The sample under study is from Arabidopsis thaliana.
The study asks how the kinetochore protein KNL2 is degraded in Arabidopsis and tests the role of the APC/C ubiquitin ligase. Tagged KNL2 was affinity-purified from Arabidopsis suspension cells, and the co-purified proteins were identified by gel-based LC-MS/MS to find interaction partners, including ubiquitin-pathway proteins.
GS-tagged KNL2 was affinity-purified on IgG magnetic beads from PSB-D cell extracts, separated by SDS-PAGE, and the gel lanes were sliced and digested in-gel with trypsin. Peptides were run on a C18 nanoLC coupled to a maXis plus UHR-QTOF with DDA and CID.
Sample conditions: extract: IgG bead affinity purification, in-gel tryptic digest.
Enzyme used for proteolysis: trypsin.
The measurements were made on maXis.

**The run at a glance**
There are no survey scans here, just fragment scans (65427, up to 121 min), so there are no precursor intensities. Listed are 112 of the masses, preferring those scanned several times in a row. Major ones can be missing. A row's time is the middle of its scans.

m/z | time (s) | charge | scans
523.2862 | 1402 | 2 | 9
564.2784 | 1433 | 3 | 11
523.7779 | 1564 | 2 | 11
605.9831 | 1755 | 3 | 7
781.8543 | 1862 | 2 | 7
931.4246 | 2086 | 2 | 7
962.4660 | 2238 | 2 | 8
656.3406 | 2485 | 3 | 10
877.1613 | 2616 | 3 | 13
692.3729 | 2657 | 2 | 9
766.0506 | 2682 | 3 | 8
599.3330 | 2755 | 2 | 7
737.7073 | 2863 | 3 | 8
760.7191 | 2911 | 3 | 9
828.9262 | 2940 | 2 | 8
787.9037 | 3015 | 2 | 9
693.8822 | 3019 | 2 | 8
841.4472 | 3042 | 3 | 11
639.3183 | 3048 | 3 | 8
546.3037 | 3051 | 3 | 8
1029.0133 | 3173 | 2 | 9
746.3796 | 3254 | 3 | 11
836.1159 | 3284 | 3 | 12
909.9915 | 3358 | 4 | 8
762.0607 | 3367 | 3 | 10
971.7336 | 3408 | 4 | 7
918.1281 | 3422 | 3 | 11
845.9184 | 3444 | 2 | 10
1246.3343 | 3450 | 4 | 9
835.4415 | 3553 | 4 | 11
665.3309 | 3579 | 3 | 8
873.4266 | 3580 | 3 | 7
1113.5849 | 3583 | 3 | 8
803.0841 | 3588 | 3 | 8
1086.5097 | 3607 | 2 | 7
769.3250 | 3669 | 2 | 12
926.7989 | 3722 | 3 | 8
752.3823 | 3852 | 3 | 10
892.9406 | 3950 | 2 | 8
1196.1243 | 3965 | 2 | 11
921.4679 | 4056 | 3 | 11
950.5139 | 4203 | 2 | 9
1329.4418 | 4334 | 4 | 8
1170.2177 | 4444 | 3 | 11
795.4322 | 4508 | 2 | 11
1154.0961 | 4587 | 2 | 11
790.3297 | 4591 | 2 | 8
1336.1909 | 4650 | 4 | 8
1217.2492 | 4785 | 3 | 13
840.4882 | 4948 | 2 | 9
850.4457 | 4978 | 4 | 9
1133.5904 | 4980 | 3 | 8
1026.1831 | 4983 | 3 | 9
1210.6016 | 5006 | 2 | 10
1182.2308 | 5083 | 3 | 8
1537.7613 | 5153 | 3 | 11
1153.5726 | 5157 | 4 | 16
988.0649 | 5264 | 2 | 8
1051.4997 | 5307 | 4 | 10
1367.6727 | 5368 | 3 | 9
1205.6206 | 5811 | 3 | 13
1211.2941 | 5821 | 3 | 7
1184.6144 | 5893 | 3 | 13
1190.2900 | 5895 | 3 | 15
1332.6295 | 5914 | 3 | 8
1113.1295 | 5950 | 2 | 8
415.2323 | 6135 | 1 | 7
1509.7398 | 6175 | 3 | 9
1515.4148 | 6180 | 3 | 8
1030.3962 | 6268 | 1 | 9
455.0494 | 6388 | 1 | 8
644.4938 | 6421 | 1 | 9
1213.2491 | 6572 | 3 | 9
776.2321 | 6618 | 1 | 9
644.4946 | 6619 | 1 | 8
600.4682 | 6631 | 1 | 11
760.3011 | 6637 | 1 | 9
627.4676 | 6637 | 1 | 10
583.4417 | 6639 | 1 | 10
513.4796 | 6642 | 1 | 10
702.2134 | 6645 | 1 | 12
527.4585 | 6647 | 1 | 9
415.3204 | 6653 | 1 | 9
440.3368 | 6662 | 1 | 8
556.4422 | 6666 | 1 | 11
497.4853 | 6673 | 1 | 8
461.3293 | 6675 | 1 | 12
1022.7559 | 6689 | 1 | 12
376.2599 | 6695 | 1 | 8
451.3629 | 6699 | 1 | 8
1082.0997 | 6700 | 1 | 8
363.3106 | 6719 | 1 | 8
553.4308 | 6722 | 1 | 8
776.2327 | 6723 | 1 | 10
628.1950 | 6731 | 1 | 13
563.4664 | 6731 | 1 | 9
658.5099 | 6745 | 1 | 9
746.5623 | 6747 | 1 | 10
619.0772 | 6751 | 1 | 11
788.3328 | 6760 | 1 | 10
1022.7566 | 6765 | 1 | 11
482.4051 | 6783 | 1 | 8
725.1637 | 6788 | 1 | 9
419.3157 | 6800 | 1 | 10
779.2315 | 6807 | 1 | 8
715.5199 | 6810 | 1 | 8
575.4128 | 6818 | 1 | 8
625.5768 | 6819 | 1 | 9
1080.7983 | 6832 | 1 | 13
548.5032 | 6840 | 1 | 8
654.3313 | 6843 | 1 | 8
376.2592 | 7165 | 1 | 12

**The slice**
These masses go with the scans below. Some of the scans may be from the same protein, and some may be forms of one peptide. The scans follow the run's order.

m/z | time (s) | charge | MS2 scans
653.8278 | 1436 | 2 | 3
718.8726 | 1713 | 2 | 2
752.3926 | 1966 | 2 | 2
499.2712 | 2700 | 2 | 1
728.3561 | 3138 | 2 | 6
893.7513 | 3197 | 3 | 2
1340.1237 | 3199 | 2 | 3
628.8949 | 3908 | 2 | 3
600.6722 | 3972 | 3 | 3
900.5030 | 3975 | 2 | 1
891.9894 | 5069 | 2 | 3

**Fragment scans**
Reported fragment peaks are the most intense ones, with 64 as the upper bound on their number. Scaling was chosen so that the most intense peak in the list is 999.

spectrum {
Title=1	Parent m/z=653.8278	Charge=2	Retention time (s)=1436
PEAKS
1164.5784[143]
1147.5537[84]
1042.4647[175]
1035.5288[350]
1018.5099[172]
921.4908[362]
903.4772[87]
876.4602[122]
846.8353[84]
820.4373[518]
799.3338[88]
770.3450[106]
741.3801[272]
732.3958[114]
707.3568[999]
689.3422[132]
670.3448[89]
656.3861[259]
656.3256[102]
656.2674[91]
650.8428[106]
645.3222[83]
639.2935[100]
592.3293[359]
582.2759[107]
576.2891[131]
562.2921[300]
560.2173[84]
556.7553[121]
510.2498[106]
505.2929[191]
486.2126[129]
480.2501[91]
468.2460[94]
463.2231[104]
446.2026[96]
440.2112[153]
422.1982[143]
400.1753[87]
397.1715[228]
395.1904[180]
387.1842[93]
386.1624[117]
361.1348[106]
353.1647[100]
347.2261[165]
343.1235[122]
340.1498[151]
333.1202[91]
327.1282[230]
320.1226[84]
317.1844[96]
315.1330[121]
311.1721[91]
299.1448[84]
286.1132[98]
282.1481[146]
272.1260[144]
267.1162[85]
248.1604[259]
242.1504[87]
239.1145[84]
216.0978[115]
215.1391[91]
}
Peaks accounted for: y2 +TK = 248.1604, y3 +V = 347.2261, y5 +SA = 505.2929, y6 +S = 592.3293, y7 +D = 707.3568, y8 +L = 820.4373, y9 +T = 921.4908, y10 +N = 1035.5288, y11 +E = 1164.5784, b3 +AAE = 272.1260, b4 +N = 386.1624, y7-H2O = 689.3422, y9-H2O = 903.4772, y10-NH3 = 1018.5099, y11-NH3 = 1147.5537, b11-NH3 = 1042.4647, precursor-NH3^2+ = 645.3222, TL internal = 215.1391, NT internal = 216.0978, DSSA internal = 361.1348
Peptide matches:
1. AAENTLDSSAVTK (confidence 99%)
Protein: Kinesin-like protein KIN-14B (KIN14B, Q9FKP4)

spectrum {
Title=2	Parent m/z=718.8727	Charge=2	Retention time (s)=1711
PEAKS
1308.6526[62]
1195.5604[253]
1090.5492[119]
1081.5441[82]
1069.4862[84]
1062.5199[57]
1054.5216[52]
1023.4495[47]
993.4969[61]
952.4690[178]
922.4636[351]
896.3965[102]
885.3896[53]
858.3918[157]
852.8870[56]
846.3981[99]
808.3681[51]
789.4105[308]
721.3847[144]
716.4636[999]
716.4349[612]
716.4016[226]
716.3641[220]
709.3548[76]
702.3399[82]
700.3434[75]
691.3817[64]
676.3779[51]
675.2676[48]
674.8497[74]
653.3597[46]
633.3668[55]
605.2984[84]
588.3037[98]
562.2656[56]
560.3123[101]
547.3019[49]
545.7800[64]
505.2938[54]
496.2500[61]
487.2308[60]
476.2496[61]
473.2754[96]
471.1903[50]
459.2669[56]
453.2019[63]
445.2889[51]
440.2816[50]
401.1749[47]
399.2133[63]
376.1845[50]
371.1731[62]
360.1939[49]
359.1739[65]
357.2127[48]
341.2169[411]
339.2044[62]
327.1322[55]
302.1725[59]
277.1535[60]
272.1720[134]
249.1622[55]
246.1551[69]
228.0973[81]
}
Peaks accounted for: y2 +AR = 246.1551, y4 +TE = 476.2496, y5 +E = 605.2984, y7 +AL = 789.4105, y8 +Y = 952.4690, y10 +DQ = 1195.5604, y11 +L = 1308.6526, b3 +KLD = 357.2127, b6^2+ +QYA = 360.1939, y9-H2O = 1062.5199, b3-H2O = 339.2044, b6-NH3 = 702.3399
Peptide matches:
1. KLDQYALETEAR (confidence 99%)
Protein: Kinesin-like protein KIN-14B (KIN14B, Q9FKP4)

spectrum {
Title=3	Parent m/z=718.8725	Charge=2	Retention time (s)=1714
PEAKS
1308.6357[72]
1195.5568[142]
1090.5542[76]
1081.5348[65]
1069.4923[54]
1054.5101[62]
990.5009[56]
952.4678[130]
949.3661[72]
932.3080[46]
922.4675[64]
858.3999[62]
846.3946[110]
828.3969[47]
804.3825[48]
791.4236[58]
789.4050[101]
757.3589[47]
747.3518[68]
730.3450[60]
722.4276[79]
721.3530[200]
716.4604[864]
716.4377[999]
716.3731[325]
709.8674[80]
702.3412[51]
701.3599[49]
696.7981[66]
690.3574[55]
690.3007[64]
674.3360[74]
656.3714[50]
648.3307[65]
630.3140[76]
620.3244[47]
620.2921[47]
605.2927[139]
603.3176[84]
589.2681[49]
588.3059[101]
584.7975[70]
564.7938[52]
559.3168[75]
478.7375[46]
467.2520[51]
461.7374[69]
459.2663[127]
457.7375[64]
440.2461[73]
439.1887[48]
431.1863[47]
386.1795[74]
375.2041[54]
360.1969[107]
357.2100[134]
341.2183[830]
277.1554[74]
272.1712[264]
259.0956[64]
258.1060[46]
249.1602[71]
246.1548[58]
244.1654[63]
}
The same precursor as scan 2 and at about the same time. The peaks in common include that scan's b3, y2, y5, y7, y8, y10 and y11.
Peaks accounted for: y2 +AR = 246.1548, y5 +ETE = 605.2927, y7 +AL = 789.4050, y8 +Y = 952.4678, y10 +DQ = 1195.5568, y11 +L = 1308.6357, b3 +KLD = 357.2100, b5 +QY = 648.3307, y10-H2O^2+ = 589.2681, b4-H2O = 467.2520, b5-H2O = 630.3140, b6-H2O = 701.3599, b6-NH3 = 702.3412, precursor-H2O^2+ = 709.8674
Peptide matches:
1. KLDQYALETEAR (confidence 99%)
Protein: Kinesin-like protein KIN-14B (KIN14B, Q9FKP4)

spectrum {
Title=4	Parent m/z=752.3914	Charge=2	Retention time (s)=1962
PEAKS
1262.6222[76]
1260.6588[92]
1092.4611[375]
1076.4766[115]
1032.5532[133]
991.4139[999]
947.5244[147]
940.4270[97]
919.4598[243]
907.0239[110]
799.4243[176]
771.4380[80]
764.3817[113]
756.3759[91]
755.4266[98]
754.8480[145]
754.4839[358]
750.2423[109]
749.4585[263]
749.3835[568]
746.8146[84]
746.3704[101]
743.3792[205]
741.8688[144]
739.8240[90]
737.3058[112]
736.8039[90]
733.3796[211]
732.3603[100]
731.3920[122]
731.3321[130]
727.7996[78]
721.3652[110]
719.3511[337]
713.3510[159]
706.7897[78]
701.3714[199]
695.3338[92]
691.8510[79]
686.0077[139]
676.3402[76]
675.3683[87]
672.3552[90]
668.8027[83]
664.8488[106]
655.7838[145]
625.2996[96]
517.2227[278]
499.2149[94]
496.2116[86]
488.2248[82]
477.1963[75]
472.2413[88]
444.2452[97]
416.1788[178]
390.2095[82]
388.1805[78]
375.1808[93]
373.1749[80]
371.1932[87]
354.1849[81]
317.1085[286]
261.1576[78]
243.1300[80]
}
Peaks accounted for: y2 +NK = 261.1576, y6 = 731.3920, y8 +ST = 919.4598, y9 +I = 1032.5532, y11 +EV = 1260.6588, b3 +DKE = 373.1749, b4 +V = 472.2413, b6 +IS = 672.3552, b7-NH3 = 756.3759, a4 = 444.2452, precursor-H2O^2+ = 743.3792
Peptide matches:
1. DKEVISTWGVQNK (confidence 90%)
Protein: Pyruvate kinase (At3g52990, Q94KE3)

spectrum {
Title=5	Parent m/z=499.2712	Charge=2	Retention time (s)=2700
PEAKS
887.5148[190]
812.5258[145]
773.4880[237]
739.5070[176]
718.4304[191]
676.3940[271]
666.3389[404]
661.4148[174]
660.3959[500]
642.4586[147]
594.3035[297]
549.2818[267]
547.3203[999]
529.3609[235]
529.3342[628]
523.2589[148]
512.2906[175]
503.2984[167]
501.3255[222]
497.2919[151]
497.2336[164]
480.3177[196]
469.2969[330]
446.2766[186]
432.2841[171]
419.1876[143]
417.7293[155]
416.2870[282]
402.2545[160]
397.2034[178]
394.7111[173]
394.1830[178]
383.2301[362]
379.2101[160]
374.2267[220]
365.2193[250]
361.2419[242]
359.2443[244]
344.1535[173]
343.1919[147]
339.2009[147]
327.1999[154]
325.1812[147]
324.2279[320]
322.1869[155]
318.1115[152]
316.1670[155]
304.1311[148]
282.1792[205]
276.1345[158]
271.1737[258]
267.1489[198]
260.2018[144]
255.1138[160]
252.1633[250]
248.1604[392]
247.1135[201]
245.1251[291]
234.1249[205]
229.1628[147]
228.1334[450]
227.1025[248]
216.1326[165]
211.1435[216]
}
Peaks accounted for: y2 +TK = 248.1604, y3 +L = 361.2419, y4 +A = 432.2841, y5 +P = 529.3342, y6 +F = 676.3940, b3-H2O = 304.1311
Peptide matches:
1. SSFFPALTK (confidence 90%)
Protein: Pyruvate kinase (At3g52990, Q94KE3)

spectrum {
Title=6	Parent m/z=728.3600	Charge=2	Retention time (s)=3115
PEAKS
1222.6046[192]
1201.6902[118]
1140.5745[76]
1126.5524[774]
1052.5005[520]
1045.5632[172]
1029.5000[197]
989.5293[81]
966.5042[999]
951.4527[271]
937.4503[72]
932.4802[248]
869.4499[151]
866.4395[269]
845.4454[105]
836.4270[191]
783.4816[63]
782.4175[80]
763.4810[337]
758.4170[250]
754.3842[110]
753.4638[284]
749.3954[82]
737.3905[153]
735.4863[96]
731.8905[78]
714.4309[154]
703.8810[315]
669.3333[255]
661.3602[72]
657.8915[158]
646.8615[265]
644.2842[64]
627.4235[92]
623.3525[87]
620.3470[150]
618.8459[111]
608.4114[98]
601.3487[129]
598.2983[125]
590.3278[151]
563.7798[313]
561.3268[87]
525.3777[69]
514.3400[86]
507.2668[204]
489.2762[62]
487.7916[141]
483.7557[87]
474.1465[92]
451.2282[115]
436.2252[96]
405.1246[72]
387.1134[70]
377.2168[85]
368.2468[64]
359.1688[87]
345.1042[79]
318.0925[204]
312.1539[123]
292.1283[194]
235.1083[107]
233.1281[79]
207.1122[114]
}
Peaks accounted for: y5 = 623.3525, y6 +N = 737.3905, y7 +E = 866.4395, y8 +Y = 1029.5000, y9 +P = 1126.5524, y9^2+ = 563.7798, y10-NH3 = 1222.6046, b3-H2O = 312.1539
Peptide matches:
1. DTIPYENSFLTR (confidence 90%)
Protein: Kinesin-like protein KIN-14B (KIN14B, Q9FKP4)
Probably mixed in: SDDSSPSIAFFER (2+, m/z 729.33): b3 = 318.0925, b4 = 405.1246, y3 = 451.2282, y4 = 598.2983, y5 = 669.3333, y6 = 782.4175, y7 = 869.4499, y8 = 966.5042, y10 = 1140.5745

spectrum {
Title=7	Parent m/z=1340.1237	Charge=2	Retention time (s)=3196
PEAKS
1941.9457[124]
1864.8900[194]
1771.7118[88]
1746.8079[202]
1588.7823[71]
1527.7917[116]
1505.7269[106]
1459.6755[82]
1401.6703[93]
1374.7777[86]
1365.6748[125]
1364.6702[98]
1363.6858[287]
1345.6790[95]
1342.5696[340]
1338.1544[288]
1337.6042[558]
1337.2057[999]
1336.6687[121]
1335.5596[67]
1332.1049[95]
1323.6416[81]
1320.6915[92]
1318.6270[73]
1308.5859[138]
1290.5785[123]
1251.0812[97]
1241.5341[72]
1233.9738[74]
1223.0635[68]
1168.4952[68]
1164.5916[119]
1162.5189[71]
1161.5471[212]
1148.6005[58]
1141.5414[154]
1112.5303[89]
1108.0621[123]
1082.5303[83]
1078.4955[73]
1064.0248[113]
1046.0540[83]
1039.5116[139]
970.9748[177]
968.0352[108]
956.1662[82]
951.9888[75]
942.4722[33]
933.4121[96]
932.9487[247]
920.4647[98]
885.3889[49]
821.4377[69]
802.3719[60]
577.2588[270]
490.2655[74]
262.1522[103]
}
Peaks accounted for: y2 +SR = 262.1522, y5 +AED = 577.2588, y9 = 933.4121, b13 = 1308.5859, b17 = 1746.8079, b13-H2O = 1290.5785
Peptide matches:
1. SDAALFTLEEGSSPVQNPSTAAEDSR (confidence 60%)
Protein: Kinesin-like protein KIN-14B (KIN14B, Q9FKP4), if the peptide is right

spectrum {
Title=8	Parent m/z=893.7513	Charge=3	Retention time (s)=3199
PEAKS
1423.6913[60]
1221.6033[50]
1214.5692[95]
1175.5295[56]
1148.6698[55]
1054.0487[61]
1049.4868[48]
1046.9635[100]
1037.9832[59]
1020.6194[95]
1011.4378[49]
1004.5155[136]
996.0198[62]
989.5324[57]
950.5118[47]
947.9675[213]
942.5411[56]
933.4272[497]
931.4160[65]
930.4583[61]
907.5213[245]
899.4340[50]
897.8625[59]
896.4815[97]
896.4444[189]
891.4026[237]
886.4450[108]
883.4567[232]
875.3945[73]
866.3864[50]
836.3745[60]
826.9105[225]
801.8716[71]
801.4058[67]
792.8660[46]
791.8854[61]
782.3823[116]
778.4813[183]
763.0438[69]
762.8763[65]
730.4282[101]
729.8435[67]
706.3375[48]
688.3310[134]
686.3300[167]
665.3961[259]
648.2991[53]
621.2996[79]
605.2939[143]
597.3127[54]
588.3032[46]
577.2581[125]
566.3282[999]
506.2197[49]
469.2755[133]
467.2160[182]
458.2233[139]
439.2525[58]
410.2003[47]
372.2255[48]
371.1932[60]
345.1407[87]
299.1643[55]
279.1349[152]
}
Peaks accounted for: y4 = 506.2197, y5 +A = 577.2581, y6 +A = 648.2991, y8 +ST = 836.3745, y9 +P = 933.4272, y9^2+ = 467.2160, y11 +QN = 1175.5295, y13^2+ +PV = 686.3300, y14^2+ +S = 729.8435, y16^2+ +GS = 801.8716, y17^2+ +E = 866.3864, y20^2+ +TLE = 1037.9832, b4 = 345.1407, b5 +L = 458.2233, b6 +F = 605.2939, b7 +T = 706.3375, y16-H2O^2+ = 792.8660, b7-H2O = 688.3310, b8-H2O = 801.4058, b9-H2O = 930.4583, DAAL internal = 371.1932
Peptide matches:
1. SDAALFTLEEGSSPVQNPSTAAEDSR (confidence 99%)
Protein: Kinesin-like protein KIN-14B (KIN14B, Q9FKP4)

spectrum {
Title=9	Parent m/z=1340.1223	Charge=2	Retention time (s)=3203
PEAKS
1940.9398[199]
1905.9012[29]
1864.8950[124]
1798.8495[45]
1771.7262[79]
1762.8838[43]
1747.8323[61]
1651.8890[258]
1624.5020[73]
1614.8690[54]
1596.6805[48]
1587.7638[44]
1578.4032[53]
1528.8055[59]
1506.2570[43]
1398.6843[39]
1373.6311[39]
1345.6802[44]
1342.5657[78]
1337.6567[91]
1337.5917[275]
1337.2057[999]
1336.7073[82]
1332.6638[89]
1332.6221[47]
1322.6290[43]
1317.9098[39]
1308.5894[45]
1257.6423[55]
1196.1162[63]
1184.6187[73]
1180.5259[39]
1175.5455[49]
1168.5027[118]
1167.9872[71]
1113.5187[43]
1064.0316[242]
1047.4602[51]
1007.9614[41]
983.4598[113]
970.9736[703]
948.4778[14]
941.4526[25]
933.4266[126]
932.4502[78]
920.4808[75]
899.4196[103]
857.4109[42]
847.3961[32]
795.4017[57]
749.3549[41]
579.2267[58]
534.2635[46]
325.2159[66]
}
Peaks accounted for: y7 = 749.3549, y9 +PS = 933.4266, y10 +N = 1047.4602, y11 +Q = 1175.5455, b9 = 948.4778, b13 = 1308.5894, a9 = 920.4808
Peptide matches:
1. SDAALFTLEEGSSPVQNPSTAAEDSR (confidence 60%)
Protein: Kinesin-like protein KIN-14B (KIN14B, Q9FKP4), if the peptide is right

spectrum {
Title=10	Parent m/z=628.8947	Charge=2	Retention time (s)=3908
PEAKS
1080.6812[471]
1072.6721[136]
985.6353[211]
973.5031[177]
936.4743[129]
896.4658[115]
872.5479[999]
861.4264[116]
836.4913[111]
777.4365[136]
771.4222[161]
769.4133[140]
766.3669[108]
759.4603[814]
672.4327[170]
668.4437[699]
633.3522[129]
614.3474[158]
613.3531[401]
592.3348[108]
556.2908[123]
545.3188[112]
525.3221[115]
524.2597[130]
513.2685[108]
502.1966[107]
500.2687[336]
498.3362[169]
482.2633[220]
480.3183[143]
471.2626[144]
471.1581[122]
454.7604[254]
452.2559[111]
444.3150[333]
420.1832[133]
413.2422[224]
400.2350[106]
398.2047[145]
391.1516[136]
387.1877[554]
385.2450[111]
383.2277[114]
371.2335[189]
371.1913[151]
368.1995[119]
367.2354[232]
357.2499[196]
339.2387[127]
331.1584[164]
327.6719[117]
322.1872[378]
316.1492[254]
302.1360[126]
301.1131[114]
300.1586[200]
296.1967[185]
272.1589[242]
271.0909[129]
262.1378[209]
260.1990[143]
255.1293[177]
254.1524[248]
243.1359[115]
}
Peaks accounted for: y2 +LK = 260.1990, y4 +AI = 444.3150, y6 +LD = 672.4327, y7 +S = 759.4603, y8 +I = 872.5479, y9 +L = 985.6353, y10 +S = 1072.6721, b3 +LAS = 272.1589, b4 +L = 385.2450, b5 +I = 498.3362, y7-H2O^2+ = 371.2335, b3-H2O = 254.1524, b4-H2O = 367.2354, b5-H2O = 480.3183, a4 = 357.2499, LDA internal = 300.1586, SLD internal = 316.1492, SLDA internal = 387.1877, LDAI internal = 413.2422
Peptide matches:
1. LASLISLDAILK (confidence 99%)
Protein: Kinesin-like protein KIN-14B (KIN14B, Q9FKP4)

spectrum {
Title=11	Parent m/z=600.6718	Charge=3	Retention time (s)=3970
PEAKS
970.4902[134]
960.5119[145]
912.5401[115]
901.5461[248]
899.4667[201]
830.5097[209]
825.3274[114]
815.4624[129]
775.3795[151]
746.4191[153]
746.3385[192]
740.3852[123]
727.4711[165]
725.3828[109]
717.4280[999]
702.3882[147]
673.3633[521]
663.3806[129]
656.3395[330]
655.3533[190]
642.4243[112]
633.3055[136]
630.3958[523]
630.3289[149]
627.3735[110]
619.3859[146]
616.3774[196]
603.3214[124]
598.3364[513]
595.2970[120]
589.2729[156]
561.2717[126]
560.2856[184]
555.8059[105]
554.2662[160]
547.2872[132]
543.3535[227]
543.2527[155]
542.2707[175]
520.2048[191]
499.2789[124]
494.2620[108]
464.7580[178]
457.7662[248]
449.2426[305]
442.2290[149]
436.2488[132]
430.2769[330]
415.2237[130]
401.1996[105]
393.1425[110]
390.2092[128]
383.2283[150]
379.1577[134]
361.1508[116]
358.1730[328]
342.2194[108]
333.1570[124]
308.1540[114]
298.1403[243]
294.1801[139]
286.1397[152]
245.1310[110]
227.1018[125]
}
Peaks accounted for: y4 = 430.2769, y5 +L = 543.3535, y6 +S = 630.3958, y7 +S = 717.4280, y8 +L = 830.5097, y9 +A = 901.5461, b5 = 560.2856, b6 +L = 673.3633, b8 +PE = 899.4667, b9 +A = 970.4902, y3-NH3 = 342.2194, y11-NH3^2+ = 555.8059, b3-NH3 = 358.1730, b5-H2O = 542.2707, b5-NH3 = 543.2527, b6-H2O = 655.3533, b6-NH3 = 656.3395, PE internal = 227.1018, PEA internal = 298.1403, FGQ internal = 333.1570
Peptide matches:
1. QVFGQLPEALSSLALAR (confidence 99%)
Protein: Kinesin-like protein KIN-14B (KIN14B, Q9FKP4)

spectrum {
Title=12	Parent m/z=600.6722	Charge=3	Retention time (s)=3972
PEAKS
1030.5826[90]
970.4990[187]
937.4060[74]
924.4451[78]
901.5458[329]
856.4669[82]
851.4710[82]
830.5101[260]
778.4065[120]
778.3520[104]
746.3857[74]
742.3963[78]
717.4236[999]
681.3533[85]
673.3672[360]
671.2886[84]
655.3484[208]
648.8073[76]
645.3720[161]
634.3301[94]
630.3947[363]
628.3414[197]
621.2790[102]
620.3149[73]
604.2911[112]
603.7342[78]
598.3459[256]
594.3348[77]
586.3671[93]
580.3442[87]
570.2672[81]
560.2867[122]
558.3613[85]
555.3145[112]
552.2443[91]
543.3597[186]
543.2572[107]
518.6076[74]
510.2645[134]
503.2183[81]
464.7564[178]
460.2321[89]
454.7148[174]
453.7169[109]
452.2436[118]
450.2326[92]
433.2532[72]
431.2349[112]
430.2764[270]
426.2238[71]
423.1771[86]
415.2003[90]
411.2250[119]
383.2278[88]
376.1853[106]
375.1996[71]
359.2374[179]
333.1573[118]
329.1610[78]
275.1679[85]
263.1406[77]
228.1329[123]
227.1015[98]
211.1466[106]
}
The same precursor as scan 11 and at about the same time. Recurring here: that scan's b6, b9, y4, y5, y6, y7, y8 and y9.
Peaks accounted for: y3 +LAR = 359.2374, y4 +A = 430.2764, y5 +L = 543.3597, y6 +S = 630.3947, y7 +S = 717.4236, y8 +L = 830.5101, y9 +A = 901.5458, y10 +E = 1030.5826, b2 +QV = 228.1329, b3 +F = 375.1996, b5 +GQ = 560.2867, b6 +L = 673.3672, b9 +PEA = 970.4990, y11-H2O^2+ = 555.3145, b4-NH3 = 415.2003, b5-NH3 = 543.2572, b6-H2O = 655.3484, a6 = 645.3720, PE internal = 227.1015, FGQ internal = 333.1573, LPEA internal = 411.2250
Peptide matches:
1. QVFGQLPEALSSLALAR (confidence 99%)
Protein: Kinesin-like protein KIN-14B (KIN14B, Q9FKP4)

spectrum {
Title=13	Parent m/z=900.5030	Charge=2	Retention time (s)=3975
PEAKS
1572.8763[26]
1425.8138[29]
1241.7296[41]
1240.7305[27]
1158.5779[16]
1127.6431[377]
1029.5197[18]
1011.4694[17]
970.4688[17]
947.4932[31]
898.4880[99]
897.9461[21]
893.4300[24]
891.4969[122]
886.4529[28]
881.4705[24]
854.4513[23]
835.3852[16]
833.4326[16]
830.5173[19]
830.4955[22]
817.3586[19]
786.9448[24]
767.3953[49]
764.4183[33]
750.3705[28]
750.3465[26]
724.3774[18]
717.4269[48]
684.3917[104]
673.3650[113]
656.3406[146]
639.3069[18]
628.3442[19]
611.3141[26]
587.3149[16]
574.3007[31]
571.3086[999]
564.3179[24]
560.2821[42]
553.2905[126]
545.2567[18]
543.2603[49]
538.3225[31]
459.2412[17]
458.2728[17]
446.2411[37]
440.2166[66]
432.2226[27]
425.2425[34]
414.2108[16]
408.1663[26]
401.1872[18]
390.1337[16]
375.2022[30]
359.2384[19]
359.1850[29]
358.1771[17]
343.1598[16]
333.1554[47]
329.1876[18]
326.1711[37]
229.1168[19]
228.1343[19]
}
Same neutral mass as scan 11, at another charge and at about the same time. The peaks in common include scan 11's b5, b6, y7 and y8.
Peaks accounted for: y3 +LAR = 359.2384, y7 = 717.4269, y8 +L = 830.5173, y11 +PEA = 1127.6431, y11^2+ = 564.3179, y12 +L = 1240.7305, y14 +GQ = 1425.8138, y15 +F = 1572.8763, y15^2+ = 786.9448, b2 +QV = 228.1343, b3 +F = 375.2022, b4 +G = 432.2226, b5 +Q = 560.2821, b6 +L = 673.3650, b3-NH3 = 358.1771, b4-H2O = 414.2108, b5-NH3 = 543.2603, b6-NH3 = 656.3406, precursor-H2O^2+ = 891.4969, FGQ internal = 333.1554, FGQL internal = 446.2411, y12 iso1 = 1241.7296
Peptide matches:
1. QVFGQLPEALSSLALAR (confidence 99%)
Protein: Kinesin-like protein KIN-14B (KIN14B, Q9FKP4)

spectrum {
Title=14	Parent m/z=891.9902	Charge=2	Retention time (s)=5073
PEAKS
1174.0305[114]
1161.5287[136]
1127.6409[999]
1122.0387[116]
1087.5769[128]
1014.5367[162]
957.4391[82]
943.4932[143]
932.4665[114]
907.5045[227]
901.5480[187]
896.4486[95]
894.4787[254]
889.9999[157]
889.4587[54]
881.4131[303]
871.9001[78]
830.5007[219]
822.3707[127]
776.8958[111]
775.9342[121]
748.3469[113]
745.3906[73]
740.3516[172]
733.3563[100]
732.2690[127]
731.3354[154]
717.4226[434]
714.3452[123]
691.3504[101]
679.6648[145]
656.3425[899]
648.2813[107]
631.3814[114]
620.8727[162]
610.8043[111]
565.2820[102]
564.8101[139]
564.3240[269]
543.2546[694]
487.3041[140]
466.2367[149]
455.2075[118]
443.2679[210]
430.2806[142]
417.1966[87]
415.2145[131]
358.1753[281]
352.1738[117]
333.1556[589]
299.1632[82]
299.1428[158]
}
Compared with scan 13, this peptide measures about 17.03 Da lighter. The peaks in common include that scan's y7, y8, y11 and y11^2+. Shifted by that mass: scan 13's b3 to 358.1753, b5 to 543.2546, b6 to 656.3425.
Peaks accounted for: y4 = 430.2806, y7 +SSL = 717.4226, y8 +L = 830.5007, y9 +A = 901.5480, y11 +PE = 1127.6409, y11^2+ = 564.3240, y12^2+ +L = 620.8727, b3 +[-17.0265]-QVF = 358.1753, b5 +GQ = 543.2546, b6 +L = 656.3425, FGQ internal = 333.1556
Peptide matches:
1. [-17.0265]-QVFGQLPEALSSLALAR (confidence 90%)
Protein: Kinesin-like protein KIN-14B (KIN14B, Q9FKP4)

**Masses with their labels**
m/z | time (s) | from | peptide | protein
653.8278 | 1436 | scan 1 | AAENTLDSSAVTK | KIN14B
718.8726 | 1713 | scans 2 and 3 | KLDQYALETEAR | KIN14B
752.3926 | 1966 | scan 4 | DKEVISTWGVQNK | Pyruvate kinase (Q94KE3)
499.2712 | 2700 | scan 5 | SSFFPALTK | Pyruvate kinase (Q94KE3)
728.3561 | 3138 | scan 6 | DTIPYENSFLTR | KIN14B
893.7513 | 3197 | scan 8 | SDAALFTLEEGSSPVQNPSTAAEDSR | KIN14B
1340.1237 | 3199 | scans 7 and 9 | SDAALFTLEEGSSPVQNPSTAAEDSR (uncertain) | KIN14B, if the peptide is right
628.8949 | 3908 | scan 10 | LASLISLDAILK | KIN14B
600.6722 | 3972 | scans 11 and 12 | QVFGQLPEALSSLALAR | KIN14B
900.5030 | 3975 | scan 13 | QVFGQLPEALSSLALAR | KIN14B
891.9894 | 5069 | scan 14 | [-17.0265]-QVFGQLPEALSSLALAR | KIN14B

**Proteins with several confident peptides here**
- Scans 1, 2, 3, 6, 8, 10, 11, 12, 13 and 14: 6 peptides of Kinesin-like protein KIN-14B (KIN14B, Q9FKP4). These scans cover residues 106-117, 400-411, 606-618, 1021-1058 and 1206-1222 of its 1264 residues. Scans 7 and 9 may belong here too.
- Scans 4 and 5: 2 peptides of Pyruvate kinase (At3g52990, Q94KE3). These scans cover residues 23-31 and 208-220 of its 527 residues.